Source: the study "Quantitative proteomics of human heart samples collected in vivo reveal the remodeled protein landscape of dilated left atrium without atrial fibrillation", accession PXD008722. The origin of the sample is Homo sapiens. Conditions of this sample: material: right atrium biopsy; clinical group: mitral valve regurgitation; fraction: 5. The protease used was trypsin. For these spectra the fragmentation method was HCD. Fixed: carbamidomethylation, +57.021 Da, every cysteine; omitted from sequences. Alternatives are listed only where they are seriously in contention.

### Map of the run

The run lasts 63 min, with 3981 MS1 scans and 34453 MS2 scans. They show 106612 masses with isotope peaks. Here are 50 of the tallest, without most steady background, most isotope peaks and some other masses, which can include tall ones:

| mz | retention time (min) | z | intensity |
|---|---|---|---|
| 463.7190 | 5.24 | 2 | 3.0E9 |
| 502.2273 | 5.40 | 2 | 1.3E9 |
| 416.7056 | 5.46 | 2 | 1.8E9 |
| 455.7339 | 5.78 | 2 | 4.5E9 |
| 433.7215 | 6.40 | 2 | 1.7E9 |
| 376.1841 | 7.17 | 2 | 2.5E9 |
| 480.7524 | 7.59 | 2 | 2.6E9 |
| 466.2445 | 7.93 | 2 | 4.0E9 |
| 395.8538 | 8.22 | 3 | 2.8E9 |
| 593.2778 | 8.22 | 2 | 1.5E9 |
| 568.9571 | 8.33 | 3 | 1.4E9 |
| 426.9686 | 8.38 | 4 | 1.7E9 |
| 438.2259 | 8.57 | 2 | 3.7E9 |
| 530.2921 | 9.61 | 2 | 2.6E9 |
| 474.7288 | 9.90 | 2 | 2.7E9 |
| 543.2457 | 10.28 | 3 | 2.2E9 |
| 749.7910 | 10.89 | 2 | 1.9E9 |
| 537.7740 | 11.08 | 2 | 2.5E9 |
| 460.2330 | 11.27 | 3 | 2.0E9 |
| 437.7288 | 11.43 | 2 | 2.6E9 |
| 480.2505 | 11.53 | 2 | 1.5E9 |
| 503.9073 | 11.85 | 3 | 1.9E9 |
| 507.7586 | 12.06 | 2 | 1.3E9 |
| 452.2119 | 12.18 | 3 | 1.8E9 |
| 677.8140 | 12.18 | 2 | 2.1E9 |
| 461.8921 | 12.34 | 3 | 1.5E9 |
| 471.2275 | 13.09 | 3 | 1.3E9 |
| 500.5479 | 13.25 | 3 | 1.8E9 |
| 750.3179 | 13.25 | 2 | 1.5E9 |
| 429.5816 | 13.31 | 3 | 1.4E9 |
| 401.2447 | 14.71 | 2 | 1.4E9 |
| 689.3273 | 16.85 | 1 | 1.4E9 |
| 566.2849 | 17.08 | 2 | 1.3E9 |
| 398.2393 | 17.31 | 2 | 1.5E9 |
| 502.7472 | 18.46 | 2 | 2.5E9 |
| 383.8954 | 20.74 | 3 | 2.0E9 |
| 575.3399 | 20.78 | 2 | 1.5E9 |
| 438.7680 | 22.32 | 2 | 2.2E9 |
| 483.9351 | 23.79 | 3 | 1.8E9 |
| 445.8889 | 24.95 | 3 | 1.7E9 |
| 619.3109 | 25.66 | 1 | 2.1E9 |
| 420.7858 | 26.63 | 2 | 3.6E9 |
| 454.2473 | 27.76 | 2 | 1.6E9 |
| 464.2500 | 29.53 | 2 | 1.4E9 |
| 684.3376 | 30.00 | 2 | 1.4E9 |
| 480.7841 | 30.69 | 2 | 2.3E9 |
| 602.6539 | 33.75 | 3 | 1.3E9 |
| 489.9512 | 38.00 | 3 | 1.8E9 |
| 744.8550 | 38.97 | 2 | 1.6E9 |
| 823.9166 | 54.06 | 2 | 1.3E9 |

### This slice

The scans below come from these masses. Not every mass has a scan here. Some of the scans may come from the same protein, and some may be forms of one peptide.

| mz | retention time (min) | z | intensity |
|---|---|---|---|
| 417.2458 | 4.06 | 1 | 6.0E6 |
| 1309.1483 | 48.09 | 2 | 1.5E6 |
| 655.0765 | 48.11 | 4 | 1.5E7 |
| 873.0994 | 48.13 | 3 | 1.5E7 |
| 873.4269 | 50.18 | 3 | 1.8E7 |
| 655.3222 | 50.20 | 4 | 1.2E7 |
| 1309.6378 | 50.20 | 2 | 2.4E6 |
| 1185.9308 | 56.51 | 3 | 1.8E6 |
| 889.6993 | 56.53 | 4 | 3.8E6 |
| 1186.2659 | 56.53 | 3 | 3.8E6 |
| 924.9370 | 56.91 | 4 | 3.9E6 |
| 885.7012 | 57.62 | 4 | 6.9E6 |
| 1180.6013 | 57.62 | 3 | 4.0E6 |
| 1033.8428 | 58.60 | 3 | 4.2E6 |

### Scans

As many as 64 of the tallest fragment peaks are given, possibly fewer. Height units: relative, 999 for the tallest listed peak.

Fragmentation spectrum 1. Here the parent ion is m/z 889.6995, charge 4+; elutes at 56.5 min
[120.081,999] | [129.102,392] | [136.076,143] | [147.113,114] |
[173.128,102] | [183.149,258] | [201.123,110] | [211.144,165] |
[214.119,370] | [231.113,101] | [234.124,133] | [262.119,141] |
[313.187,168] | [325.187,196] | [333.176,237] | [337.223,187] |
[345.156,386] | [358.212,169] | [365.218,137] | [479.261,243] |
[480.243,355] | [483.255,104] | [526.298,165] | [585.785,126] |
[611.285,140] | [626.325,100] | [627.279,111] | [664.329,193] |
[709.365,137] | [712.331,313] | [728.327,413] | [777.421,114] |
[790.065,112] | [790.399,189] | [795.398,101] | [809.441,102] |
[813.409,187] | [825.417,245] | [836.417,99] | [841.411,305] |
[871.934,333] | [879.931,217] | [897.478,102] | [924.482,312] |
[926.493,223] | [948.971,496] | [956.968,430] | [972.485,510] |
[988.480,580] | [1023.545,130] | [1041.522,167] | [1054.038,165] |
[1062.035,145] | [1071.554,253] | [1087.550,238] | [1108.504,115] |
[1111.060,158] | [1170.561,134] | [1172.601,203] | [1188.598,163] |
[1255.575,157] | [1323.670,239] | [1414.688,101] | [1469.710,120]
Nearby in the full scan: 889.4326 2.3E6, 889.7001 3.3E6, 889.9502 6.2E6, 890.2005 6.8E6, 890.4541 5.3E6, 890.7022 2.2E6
Assignments:
- 120.081: imm(F)
- 988.480: y_8+
- 948.971: b_17++
- 728.327: y_6+
- 129.102: y_1-H2O+
- 214.119: b_2+
- 480.243: y_4+
- 871.934: b_15++
- 924.482: y_8-CH4SO+
- 841.411: y_7+
- 183.149: int PI-CO
- 1071.554: y_19++
- 479.261: int PGPIN
- 1087.550: y_9+
- 333.176: y_3+
- 926.493: b_8+
- 325.187: int PIN
- 664.329: y_6-CH4SO+
- 790.399: b_21+++ isotope
- 813.409: b_7+
- 313.187: b_3+
- 1041.522: b_9+
- 211.144: int PI
- 1054.038: b_19++
- 1188.598: y_10+
- 1111.060: b_20++
- 262.119: int NF
- 365.218: int PGPI
- 1170.561: b_10+
- 234.124: int NF-CO
- 1023.545: y_9-CH4SO+
- 585.785: b_10++
- 147.113: y_1+
- 790.065: b_21+++
- 627.279: y_5+
- 201.123: int TV
- 173.128: int TV-CO
- 1414.688: b_12+
- 795.398: b_7-H2O+
- 626.325: int PGPINF
- 836.417: b_14++
ID: VNVKNEEIDEMIKEAPGPINFTVFLTM(+15.99)FGEK (99%)

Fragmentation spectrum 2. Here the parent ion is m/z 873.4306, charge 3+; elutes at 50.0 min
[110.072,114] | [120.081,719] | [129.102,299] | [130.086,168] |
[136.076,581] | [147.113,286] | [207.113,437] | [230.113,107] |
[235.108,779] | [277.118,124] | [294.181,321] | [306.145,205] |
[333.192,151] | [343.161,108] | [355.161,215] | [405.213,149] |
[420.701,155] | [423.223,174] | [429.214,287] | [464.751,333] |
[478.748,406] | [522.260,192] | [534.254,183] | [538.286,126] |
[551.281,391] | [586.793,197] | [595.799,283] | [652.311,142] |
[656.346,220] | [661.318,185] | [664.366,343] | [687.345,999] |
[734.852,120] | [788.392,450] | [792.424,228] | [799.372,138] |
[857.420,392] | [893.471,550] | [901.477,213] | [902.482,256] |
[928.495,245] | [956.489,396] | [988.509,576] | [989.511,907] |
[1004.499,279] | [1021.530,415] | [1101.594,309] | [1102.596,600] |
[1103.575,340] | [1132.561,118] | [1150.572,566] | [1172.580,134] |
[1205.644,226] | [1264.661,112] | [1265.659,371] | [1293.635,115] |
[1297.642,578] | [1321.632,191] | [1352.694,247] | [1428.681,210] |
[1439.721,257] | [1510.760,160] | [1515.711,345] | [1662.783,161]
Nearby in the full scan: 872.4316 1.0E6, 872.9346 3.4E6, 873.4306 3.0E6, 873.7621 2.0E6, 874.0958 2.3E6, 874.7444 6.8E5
Assignments:
- 235.108: int FS
- 120.081: imm(F)
- 1297.642: y_10+
- 1150.572: y_9+
- 893.471: y_7+
- 207.113: int FS-CO
- 1021.530: y_8+
- 478.748: b_10++
- 956.489: b_10+
- 857.420: b_9+
- 551.281: y_4+
- 1515.711: y_12+
- 664.366: y_5+
- 294.181: y_2+
- 129.102: y_1-H2O+
- 429.214: b_9++
- 147.113: y_1+
- 595.799: b_12++
- 1004.499: y_8-NH3+
- 928.495: a_10+
- 792.424: y_6+
- 656.346: b_7+
- 1428.681: y_11+
- 586.793: b_12-H2O++
- 1321.632: b_13+
- 661.318: b_13++
- 534.254: y_4-NH3+
- 423.223: y_3+
- 130.086: y_1-NH3+
- 1662.783: y_13+
- 420.701: b_9-NH3++
- 405.213: y_3-H2O+
- 652.311: b_13-H2O++
- 799.372: b_15++
- 1172.580: b_12-H2O+
- 277.118: int FE
- 734.852: b_14++
- 1132.561: y_9-H2O+
- 1293.635: a_13+
- 230.113: int QT
ID: KRAGGAN(+0.98)SNVFSMFEQTQIQEFK (85%)

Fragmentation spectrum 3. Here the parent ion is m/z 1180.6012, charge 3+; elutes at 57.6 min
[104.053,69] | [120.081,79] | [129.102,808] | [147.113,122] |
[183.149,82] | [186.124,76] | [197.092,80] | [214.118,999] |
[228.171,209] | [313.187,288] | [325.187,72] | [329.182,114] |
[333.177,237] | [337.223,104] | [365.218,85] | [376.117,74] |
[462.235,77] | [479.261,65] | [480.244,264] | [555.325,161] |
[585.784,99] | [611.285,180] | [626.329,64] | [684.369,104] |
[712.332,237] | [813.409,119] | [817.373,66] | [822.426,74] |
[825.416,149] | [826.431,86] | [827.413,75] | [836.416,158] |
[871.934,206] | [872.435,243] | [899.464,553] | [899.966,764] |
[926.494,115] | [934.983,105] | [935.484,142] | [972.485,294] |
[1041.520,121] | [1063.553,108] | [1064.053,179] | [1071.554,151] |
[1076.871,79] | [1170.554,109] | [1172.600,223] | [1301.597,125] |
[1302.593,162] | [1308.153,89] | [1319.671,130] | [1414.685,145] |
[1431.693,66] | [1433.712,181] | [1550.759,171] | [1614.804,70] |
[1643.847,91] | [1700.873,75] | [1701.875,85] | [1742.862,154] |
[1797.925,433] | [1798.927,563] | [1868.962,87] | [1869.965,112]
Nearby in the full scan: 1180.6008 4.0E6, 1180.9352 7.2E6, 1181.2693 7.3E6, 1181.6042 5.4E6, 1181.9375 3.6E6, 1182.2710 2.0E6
Against scan 1, this peptide measures about 15.99 Da lighter. Shared peaks include scan 1's b_10+, b_10++, b_12+, b_14++, b_15++, y_1+, y_3+ and y_4+. Moved by the same mass: that scan's y_5+ to 611.285, y_6+ to 712.332, y_7+ to 825.416, y_8+ to 972.485, y_9+ to 1071.554.
Assignments:
- 214.118: b_2+
- 129.102: y_1-H2O+
- 899.966: y_16++ isotope
- 1798.927: y_16+ isotope
- 899.464: y_16++
- 1797.925: y_16+
- 972.485: y_8+
- 313.187: b_3+
- 480.244: y_4+
- 872.435: b_15++ isotope
- 712.332: y_6+
- 333.177: y_3+
- 1172.600: y_10+
- 228.171: int VK
- 871.934: b_15++
- 1433.712: y_12+
- 611.285: y_5+
- 1064.053: y_19++ isotope
- 1302.593: b_11+ isotope
- 555.325: b_5+
- 836.416: b_14++
- 1742.862: b_15+
- 1071.554: y_9+
- 825.416: y_7+
- 1414.685: b_12+
- 935.484: y_17++ isotope
- 1319.671: y_11+
- 1301.597: b_11+
- 147.113: y_1+
- 1041.520: b_9+
- 813.409: b_7+
- 926.494: b_8+
- 329.182: int KEA
- 1869.965: y_17+ isotope
- 1170.554: b_10+
- 1063.553: y_19++
- 934.983: y_17++
- 684.369: b_6+
- 585.784: b_10++
- 1643.847: y_14+
- 1868.962: y_17+
- 365.218: int PGPI
- 1701.875: y_15+ isotope
- 197.092: b_2-NH3+
- 120.081: imm(F)
- 462.235: y_4-H2O+
- 186.124: a_2+
- 827.413: b_14-H2O++
- 1700.873: y_15+
- 376.117: int DEM
- 822.426: y_14++
- 325.187: int PIN
- 104.053: imm(M)
- 479.261: int PGPIN
- 626.329: int PGPINF
ID: VNVKNEEIDEMIKEAPGPINFTVFLTMFGEK (99%)

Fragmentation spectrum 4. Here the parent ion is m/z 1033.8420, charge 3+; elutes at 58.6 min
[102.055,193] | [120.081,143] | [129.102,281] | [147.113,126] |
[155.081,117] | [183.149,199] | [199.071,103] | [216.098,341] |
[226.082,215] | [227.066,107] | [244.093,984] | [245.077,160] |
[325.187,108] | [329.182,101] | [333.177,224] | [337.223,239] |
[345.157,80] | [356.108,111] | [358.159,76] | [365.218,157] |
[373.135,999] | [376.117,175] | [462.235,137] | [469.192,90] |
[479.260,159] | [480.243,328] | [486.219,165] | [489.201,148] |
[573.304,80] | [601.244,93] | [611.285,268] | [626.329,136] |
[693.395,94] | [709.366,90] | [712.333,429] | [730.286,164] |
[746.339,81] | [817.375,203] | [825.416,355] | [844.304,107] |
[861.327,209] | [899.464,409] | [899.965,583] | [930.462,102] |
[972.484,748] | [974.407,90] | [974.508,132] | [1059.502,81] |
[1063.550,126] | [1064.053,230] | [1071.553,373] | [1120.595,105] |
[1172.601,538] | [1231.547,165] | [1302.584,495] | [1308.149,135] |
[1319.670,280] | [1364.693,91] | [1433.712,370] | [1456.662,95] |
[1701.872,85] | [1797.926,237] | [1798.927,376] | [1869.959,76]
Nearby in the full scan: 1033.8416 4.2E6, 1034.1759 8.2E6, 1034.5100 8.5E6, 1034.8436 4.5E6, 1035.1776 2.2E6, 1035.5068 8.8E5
Against scan 3, the neutral mass is about 440.28 Da lighter. Shared peaks include scan 3's y_8+, y_9+, y_10+, y_11+, y_12+, y_16+, y_16++ and y_19++. Shifted by that mass: scan 3's b_6+ to 244.093 (b_2+ here), b_7+ to 373.135 (b_3+ here), b_8+ to 486.219 (b_4+ here), b_9+ to 601.244 (b_5+ here), b_10+ to 730.286 (b_6+ here).
Assignments:
- 373.135: b_3+
- 244.093: b_2+
- 972.484: y_8+
- 899.965: y_16++ isotope
- 1172.601: y_10+
- 1302.584: b_11+
- 712.333: y_6+
- 899.464: y_16++
- 1798.927: y_16+ isotope
- 1071.553: y_9+
- 1433.712: y_12+
- 825.416: y_7+
- 216.098: a_2+
- 480.243: y_4+
- 129.102: y_1-H2O+
- 1319.670: y_11+
- 611.285: y_5+
- 1797.926: y_16+
- 1064.053: y_19++ isotope
- 333.177: y_3+
- 226.082: b_2-H2O+
- 861.327: b_7+
- 102.055: imm(E)
- 376.117: int DEM
- 1231.547: b_10+
- 486.219: b_4+
- 730.286: b_6+
- 245.077: int DE
- 479.260: int PGPIN
- 365.218: int PGPI
- 489.201: int IDEM
- 120.081: imm(F)
- 462.235: y_4-H2O+
- 626.329: int PGPINF
- 147.113: y_1+
- 1063.550: y_19++
- 155.081: int PG
- 356.108: b_3-NH3+
- 325.187: int PIN
- 844.304: b_7-NH3+
- 227.066: b_2-NH3+
- 329.182: int KEA
- 1456.662: b_13+
- 601.244: b_5+
- 974.407: b_8+
- 469.192: b_4-NH3+
- 573.304: int PINFT
- 358.159: int EID
ID: NEEIDEMIKEAPGPINFTVFLTMFGEK (99%)

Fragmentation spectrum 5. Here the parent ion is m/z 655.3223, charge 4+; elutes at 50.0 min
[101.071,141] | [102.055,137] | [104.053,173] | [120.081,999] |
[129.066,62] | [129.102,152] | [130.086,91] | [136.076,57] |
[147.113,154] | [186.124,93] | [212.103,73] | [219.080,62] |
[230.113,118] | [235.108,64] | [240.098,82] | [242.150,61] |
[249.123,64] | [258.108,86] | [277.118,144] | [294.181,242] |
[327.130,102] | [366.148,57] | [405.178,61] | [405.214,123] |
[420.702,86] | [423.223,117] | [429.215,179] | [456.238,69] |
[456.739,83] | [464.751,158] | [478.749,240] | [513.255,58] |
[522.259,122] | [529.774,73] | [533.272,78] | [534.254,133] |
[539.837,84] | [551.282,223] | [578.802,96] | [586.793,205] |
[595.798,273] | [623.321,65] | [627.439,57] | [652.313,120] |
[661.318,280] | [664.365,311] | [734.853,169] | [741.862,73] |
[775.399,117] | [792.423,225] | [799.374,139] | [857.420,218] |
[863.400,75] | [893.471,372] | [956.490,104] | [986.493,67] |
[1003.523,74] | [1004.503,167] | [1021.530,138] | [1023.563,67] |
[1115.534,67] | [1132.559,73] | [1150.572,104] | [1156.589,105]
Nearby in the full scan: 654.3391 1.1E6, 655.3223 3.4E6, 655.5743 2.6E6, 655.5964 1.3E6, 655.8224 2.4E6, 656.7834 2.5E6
The same neutral mass as scan 2, at another charge and at about the same time. A modification may sit on another residue here, which would move the fragments between the two sites. The peaks in common include scan 2's y_2+, y_3+, y_4+, y_5+, y_6+, y_7+, y_8+ and y_9+.
Assignments:
- 120.081: imm(F)
- 893.471: y_7+
- 664.365: y_5+
- 661.318: b_13++
- 595.798: b_12++
- 294.181: y_2+
- 478.749: b_10++
- 792.423: y_6+
- 551.282: y_4+
- 857.420: b_9+
- 586.793: b_12-H2O++
- 429.215: b_9++
- 104.053: imm(M)
- 734.853: b_14++
- 1004.503: y_8-NH3+
- 147.113: y_1+
- 129.102: y_1-H2O+
- 277.118: int FE
- 101.071: imm(Q)
- 799.374: b_15++
- 1021.530: y_8+
- 102.055: imm(E)
- 534.254: y_4-NH3+
- 405.214: y_3-H2O+
- 230.113: int QT
- 775.399: y_6-NH3+
- 423.223: y_3+
- 956.490: b_10+
- 1150.572: y_9+
- 130.086: y_1-NH3+
- 258.108: int EQ
- 420.702: b_9-NH3++
- 240.098: int EQ-H2O
- 533.272: y_4-H2O+
- 863.400: b_16++
- 1003.523: y_8-H2O+
- 1132.559: y_9-H2O+
- 212.103: int QT-H2O
- 235.108: int FS
- 249.123: int FE-CO
- 129.066: int AG
- 219.080: int SM
- 405.178: int FEQ
- 242.150: int QI
- 366.148: int FSM
ID: KRAGGANSN(+0.98)VFSMFEQTQIQEFK (55%) or KRAGGAN(+0.98)SNVFSMFEQTQIQEFK (40%)
Localization is not certain.

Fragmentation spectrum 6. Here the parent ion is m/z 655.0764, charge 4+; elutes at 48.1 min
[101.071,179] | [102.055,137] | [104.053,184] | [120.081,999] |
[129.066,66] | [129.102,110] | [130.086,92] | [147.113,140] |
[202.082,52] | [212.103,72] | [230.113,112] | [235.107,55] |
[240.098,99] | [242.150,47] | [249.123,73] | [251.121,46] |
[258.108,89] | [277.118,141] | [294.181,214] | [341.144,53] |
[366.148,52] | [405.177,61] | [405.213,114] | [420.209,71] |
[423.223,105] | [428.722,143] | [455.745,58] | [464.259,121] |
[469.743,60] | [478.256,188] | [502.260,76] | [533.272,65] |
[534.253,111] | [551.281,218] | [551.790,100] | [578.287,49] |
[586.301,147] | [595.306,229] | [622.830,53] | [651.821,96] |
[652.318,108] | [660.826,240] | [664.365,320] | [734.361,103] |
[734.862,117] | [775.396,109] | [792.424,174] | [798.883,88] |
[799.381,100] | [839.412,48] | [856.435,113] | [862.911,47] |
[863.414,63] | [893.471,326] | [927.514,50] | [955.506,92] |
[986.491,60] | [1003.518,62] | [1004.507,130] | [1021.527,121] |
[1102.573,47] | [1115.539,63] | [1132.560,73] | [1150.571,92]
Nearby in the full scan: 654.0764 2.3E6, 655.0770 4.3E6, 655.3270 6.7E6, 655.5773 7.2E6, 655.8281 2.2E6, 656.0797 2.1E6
Against scan 2, this peptide measures about 0.99 Da lighter. The peaks in common include that scan's y_2+, y_3+, y_4+, y_5+, y_6+, y_7+, y_8+ and y_9+. Moved by the same mass, divided by the ion's charge: that scan's b_9+ to 856.435, b_9++ to 428.722, b_10+ to 955.506, b_10++ to 478.256, b_12++ to 595.306.
Assignments:
- 120.081: imm(F)
- 893.471: y_7+
- 664.365: y_5+
- 660.826: b_13++
- 595.306: b_12++
- 551.281: y_4+
- 294.181: y_2+
- 478.256: b_10++
- 104.053: imm(M)
- 101.071: imm(Q)
- 792.424: y_6+
- 586.301: b_12-H2O++
- 428.722: b_9++
- 277.118: int FE
- 147.113: y_1+
- 102.055: imm(E)
- 1004.507: y_8-NH3+
- 1021.527: y_8+
- 734.862: b_14++ isotope
- 405.213: y_3-H2O+
- 856.435: b_9+
- 230.113: int QT
- 534.253: y_4-NH3+
- 129.102: y_1-H2O+
- 775.396: y_6-NH3+
- 652.318: b_13-NH3++
- 423.223: y_3+
- 734.361: b_14++
- 551.790: b_11++
- 799.381: b_15++ isotope
- 240.098: int EQ-H2O
- 651.821: b_13-H2O++
- 130.086: y_1-NH3+
- 955.506: b_10+
- 1150.571: y_9+
- 258.108: int EQ
- 798.883: b_15++
- 502.260: y_8-H2O++
- 249.123: int FE-CO
- 1132.560: y_9-H2O+
- 212.103: int QT-H2O
- 420.209: b_9-NH3++
- 129.066: int AG
- 533.272: y_4-H2O+
- 863.414: b_16++ isotope
- 1003.518: y_8-H2O+
- 405.177: int FEQ
- 469.743: b_10-NH3++
- 235.107: int FS
- 202.082: int NS
- 366.148: int FSM
- 927.514: a_10+
- 839.412: b_9-NH3+
- 242.150: int QI
- 1102.573: b_11+
- 862.911: b_16++
ID: KRAGGANSNVFSMFEQTQIQEFK (99%)

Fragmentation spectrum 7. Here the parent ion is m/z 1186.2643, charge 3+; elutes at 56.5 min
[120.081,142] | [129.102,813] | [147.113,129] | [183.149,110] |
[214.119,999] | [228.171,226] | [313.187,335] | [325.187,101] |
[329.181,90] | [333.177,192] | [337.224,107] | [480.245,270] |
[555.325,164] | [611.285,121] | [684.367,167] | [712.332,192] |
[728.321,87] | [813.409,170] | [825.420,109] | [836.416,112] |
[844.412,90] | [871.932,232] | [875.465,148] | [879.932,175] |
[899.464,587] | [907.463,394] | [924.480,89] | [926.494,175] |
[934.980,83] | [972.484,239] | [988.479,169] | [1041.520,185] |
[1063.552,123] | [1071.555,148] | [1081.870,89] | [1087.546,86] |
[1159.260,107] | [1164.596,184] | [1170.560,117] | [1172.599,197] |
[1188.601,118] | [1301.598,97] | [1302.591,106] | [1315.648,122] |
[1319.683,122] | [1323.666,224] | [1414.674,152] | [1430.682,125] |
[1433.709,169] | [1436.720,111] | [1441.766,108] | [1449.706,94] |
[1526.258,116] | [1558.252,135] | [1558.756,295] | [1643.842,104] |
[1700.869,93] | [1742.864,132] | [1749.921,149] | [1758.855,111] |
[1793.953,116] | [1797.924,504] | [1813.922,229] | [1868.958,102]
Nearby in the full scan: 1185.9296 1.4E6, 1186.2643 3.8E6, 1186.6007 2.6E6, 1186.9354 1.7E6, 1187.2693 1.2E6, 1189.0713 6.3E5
Assignments:
- 214.119: b_2+
- 129.102: y_1-H2O+
- 899.464: y_16++
- 1797.924: y_16+
- 313.187: b_3+
- 1558.756: y_27++ isotope
- 480.245: y_4+
- 972.484: y_8+
- 228.171: int VK
- 1172.599: y_10+
- 712.332: y_6+
- 333.177: y_3+
- 1041.520: b_9+
- 1164.596: precursor-CH4SO+++
- 879.932: b_15++
- 926.494: b_8+
- 813.409: b_7+
- 1433.709: y_12+
- 684.367: b_6+
- 555.325: b_5+
- 1071.555: y_9+
- 120.081: imm(F)
- 1558.252: y_27++
- 147.113: y_1+
- 1430.682: b_12+
- 1063.552: y_19++
- 1315.648: y_23++
- 611.285: y_5+
- 1170.560: b_10+
- 1526.258: y_27-CH4SO++
- 1758.855: b_15+
- 1436.720: y_25++
- 825.420: y_7+
- 1643.842: y_14+
- 1868.958: y_17+
- 325.187: int PIN
- 1700.869: y_15+
- 329.181: int KEA
- 844.412: b_14++
- 1081.870: y_28+++
- 934.980: y_17++
ID: VNVKNEEIDEM(+15.99)IKEAPGPINFTVFLTMFGEK isolated at M+1 (98%)

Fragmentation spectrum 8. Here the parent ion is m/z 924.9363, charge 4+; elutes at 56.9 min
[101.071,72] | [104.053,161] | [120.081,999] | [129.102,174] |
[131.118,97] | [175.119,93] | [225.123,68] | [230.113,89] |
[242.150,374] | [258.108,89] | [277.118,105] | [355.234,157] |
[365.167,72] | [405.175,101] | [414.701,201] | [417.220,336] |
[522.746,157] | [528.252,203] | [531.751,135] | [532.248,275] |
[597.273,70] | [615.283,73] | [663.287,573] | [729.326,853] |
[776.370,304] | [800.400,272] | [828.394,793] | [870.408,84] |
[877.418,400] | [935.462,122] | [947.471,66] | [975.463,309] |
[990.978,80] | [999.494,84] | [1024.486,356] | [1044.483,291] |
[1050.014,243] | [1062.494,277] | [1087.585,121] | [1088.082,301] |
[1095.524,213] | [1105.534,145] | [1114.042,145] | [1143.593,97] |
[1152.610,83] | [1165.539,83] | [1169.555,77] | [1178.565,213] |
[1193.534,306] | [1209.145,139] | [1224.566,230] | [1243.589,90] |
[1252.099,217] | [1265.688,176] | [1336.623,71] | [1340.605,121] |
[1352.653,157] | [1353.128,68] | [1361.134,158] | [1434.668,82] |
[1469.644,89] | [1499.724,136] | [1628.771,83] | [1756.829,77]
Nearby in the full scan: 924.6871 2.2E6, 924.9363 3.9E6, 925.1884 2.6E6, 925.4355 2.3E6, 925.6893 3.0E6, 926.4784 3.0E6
Assignments:
- 120.081: imm(F)
- 729.326: b_8+
- 828.394: b_9+
- 663.287: y_5+
- 877.418: y_7+
- 242.150: int QI
- 1024.486: y_8+
- 417.220: y_3+
- 975.463: b_10+
- 1193.534: b_12+
- 776.370: y_6+
- 1044.483: b_11-H2O+
- 1062.494: b_11+
- 532.248: y_4+
- 800.400: a_9+
- 1050.014: y_17++
- 1224.566: y_10+
- 1252.099: y_20++
- 1178.565: y_19++
- 1095.524: y_9+
- 528.252: b_6+
- 414.701: b_9++
- 104.053: imm(M)
- 1361.134: y_22++
- 1352.653: y_11+
- 522.746: b_11-H2O++
- 1105.534: y_18-NH3++
- 1114.042: y_18++
- 1499.724: y_12+
- 531.751: b_11++
- 935.462: y_15++
- 1340.605: b_13+
- 277.118: int FE
- 405.175: int FEQ
- 175.119: y_1+
- 1243.589: y_20-NH3++
- 1469.644: b_14+
- 230.113: int QT
- 258.108: int EQ
- 999.494: y_16++
- 870.408: y_14-NH3++
- 1628.771: y_13+
- 1165.539: a_12+
- 1434.668: y_23++
- 990.978: y_16-NH3++
- 1756.829: y_14+
- 1169.555: y_19-H2O++
- 615.283: b_7+
- 365.167: b_8++
- 101.071: imm(Q)
- 1336.623: b_24++
- 597.273: b_12++
- 947.471: a_10+
ID: RAGGAN(+0.98)SNVFSMFEQTQIQEFKEAFTIMDQNR isolated at M+1 (90%)

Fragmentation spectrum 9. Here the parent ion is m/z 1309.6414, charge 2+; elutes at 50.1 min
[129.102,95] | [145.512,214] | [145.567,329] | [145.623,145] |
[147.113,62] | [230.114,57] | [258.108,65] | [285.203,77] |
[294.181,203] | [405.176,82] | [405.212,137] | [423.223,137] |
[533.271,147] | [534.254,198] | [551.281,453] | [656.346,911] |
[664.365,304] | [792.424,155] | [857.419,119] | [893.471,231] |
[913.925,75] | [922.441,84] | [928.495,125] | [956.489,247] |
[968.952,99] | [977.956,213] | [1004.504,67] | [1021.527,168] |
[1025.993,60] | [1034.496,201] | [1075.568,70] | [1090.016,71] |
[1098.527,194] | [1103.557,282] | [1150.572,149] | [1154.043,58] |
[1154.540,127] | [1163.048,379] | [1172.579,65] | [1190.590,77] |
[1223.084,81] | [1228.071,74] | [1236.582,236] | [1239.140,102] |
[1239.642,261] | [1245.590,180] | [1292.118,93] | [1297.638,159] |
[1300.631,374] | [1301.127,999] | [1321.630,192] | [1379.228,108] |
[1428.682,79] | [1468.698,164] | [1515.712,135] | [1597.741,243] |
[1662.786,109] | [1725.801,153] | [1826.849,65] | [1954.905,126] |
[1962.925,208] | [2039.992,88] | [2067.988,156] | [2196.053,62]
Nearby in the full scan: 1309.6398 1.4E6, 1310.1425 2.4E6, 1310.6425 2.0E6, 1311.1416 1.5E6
The same neutral mass as scan 2, in a different charge state and at about the same time. Shared peaks include that scan's y_6+, y_7+, y_8+, y_9+, y_10+, y_11+, y_12+ and y_13+.
Assignments:
- 1301.127: precursor-NH3++
- 656.346: b_7+
- 551.281: y_4+
- 1163.048: b_21++
- 1300.631: precursor-H2O++
- 664.365: y_5+
- 1103.557: b_11+
- 956.489: b_10+
- 1597.741: b_15+
- 1236.582: b_22++
- 893.471: y_7+
- 977.956: b_18++
- 1962.925: y_16+
- 294.181: y_2+
- 1034.496: b_19++
- 534.254: y_4-NH3+
- 1098.527: b_20++
- 1321.630: b_13+
- 1245.590: y_22++
- 1021.527: y_8+
- 1468.698: b_14+
- 1297.638: y_10+
- 2067.988: b_19+
- 792.424: y_6+
- 1725.801: b_16+
- 1150.572: y_9+
- 533.271: y_4-H2O+
- 405.212: y_3-H2O+
- 423.223: y_3+
- 1515.712: y_12+
- 1154.540: b_21-NH3++
- 1954.905: b_18+
- 928.495: a_10+
- 857.419: b_9+
- 1662.786: y_13+
- 968.952: b_18-H2O++
- 129.102: y_1-H2O+
- 2039.992: a_19+
- 405.176: int FEQ
- 1428.682: y_11+
- 1190.590: b_12+
- 285.203: b_2+
- 913.925: b_17++
- 1228.071: b_22-NH3++
- 1090.016: b_20-NH3++
- 1075.568: a_11+
- 1004.504: y_8-NH3+
- 1826.849: b_17+
- 1172.579: b_12-H2O+
- 258.108: int EQ
- 147.113: y_1+
- 2196.053: b_20+
- 1025.993: b_19-NH3++
- 1154.043: b_21-H2O++
- 230.114: int QT
ID: KRAGGAN(+0.98)SNVFSMFEQTQIQEFK (98%)

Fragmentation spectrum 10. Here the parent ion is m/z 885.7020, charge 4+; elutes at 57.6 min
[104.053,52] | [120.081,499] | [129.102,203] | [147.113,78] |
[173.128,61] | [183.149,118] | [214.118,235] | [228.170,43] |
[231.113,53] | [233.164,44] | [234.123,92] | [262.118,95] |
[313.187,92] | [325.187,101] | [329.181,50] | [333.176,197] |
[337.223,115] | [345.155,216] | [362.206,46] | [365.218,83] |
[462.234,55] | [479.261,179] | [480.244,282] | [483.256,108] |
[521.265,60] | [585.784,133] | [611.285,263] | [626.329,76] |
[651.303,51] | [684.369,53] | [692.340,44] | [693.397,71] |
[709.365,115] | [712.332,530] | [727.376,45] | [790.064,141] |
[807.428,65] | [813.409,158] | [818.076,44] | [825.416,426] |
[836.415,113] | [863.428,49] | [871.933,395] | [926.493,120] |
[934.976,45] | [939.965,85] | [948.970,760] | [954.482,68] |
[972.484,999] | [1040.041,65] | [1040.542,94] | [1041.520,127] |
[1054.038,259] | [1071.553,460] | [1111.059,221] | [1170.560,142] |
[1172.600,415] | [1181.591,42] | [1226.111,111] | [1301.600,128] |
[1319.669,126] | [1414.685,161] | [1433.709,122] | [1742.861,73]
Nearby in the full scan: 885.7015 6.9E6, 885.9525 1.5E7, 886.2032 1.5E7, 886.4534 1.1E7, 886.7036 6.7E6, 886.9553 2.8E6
Same neutral mass as scan 3, in a different charge state and at about the same time. Shared peaks include scan 3's y_6+, y_7+, y_8+, y_9+, y_10+, y_11+, y_12+ and y_17++.
Assignments:
- 972.484: y_8+
- 948.970: b_17++
- 712.332: y_6+
- 120.081: imm(F)
- 1071.553: y_9+
- 825.416: y_7+
- 1172.600: y_10+
- 871.933: b_15++
- 480.244: y_4+
- 611.285: y_5+
- 1054.038: b_19++
- 214.118: b_2+
- 1111.059: b_20++
- 129.102: y_1-H2O+
- 333.176: y_3+
- 479.261: int PGPIN
- 1414.685: b_12+
- 813.409: b_7+
- 1170.560: b_10+
- 790.064: b_21+++
- 585.784: b_10++
- 1301.600: b_11+
- 1041.520: b_9+
- 1319.669: y_11+
- 1433.709: y_12+
- 926.493: b_8+
- 709.365: y_19+++
- 836.415: b_14++
- 1226.111: b_22-H2O++
- 325.187: int PIN
- 262.118: int NF
- 234.123: int NF-CO
- 313.187: b_3+
- 939.965: b_17-H2O++
- 365.218: int PGPI
- 147.113: y_1+
- 626.329: int PGPINF
- 1742.861: b_15+
- 954.482: y_8-H2O+
- 521.265: b_9++
- 462.234: y_4-H2O+
- 684.369: b_6+
- 104.053: imm(M)
- 651.303: b_11++
- 329.181: int KEA
- 863.428: b_15-NH3++
- 362.206: int FLT
- 934.976: y_17++
- 228.170: int VK
ID: VNVKNEEIDEMIKEAPGPINFTVFLTMFGEK (99%)

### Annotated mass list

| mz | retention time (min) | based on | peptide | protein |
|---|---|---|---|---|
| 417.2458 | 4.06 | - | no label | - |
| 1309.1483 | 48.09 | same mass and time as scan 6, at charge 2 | KRAGGANSNVFSMFEQTQIQEFK | MYL2 |
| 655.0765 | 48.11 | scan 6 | KRAGGANSNVFSMFEQTQIQEFK | MYL2 |
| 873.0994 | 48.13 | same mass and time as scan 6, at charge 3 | KRAGGANSNVFSMFEQTQIQEFK | MYL2 |
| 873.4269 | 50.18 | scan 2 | KRAGGAN(+0.98)SNVFSMFEQTQIQEFK | MYL2 |
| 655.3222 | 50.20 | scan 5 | KRAGGANSN(+0.98)VFSMFEQTQIQEFK (site uncertain) | MYL2 |
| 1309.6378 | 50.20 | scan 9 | KRAGGAN(+0.98)SNVFSMFEQTQIQEFK | MYL2 |
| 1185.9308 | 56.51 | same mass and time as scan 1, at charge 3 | VNVKNEEIDEMIKEAPGPINFTVFLTM(+15.99)FGEK | MYL2 |
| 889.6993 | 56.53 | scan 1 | VNVKNEEIDEMIKEAPGPINFTVFLTM(+15.99)FGEK | MYL2 |
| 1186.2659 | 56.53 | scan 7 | VNVKNEEIDEM(+15.99)IKEAPGPINFTVFLTMFGEK isolated at M+1 | MYL2 |
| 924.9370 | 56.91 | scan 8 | RAGGAN(+0.98)SNVFSMFEQTQIQEFKEAFTIMDQNR isolated at M+1 | MYL2 |
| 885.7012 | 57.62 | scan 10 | VNVKNEEIDEMIKEAPGPINFTVFLTMFGEK | MYL2 |
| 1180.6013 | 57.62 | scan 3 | VNVKNEEIDEMIKEAPGPINFTVFLTMFGEK | MYL2 |
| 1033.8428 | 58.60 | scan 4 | NEEIDEMIKEAPGPINFTVFLTMFGEK | MYL2 |

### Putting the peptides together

- Scans 1, 2, 3, 4, 5, 6, 7, 8, 9 and 10: 4 peptides of Myosin regulatory light chain 2, ventricular/cardiac muscle isoform (MYL2, P10916). These scans cover residues 8-40 and 59-89 of its 166 residues.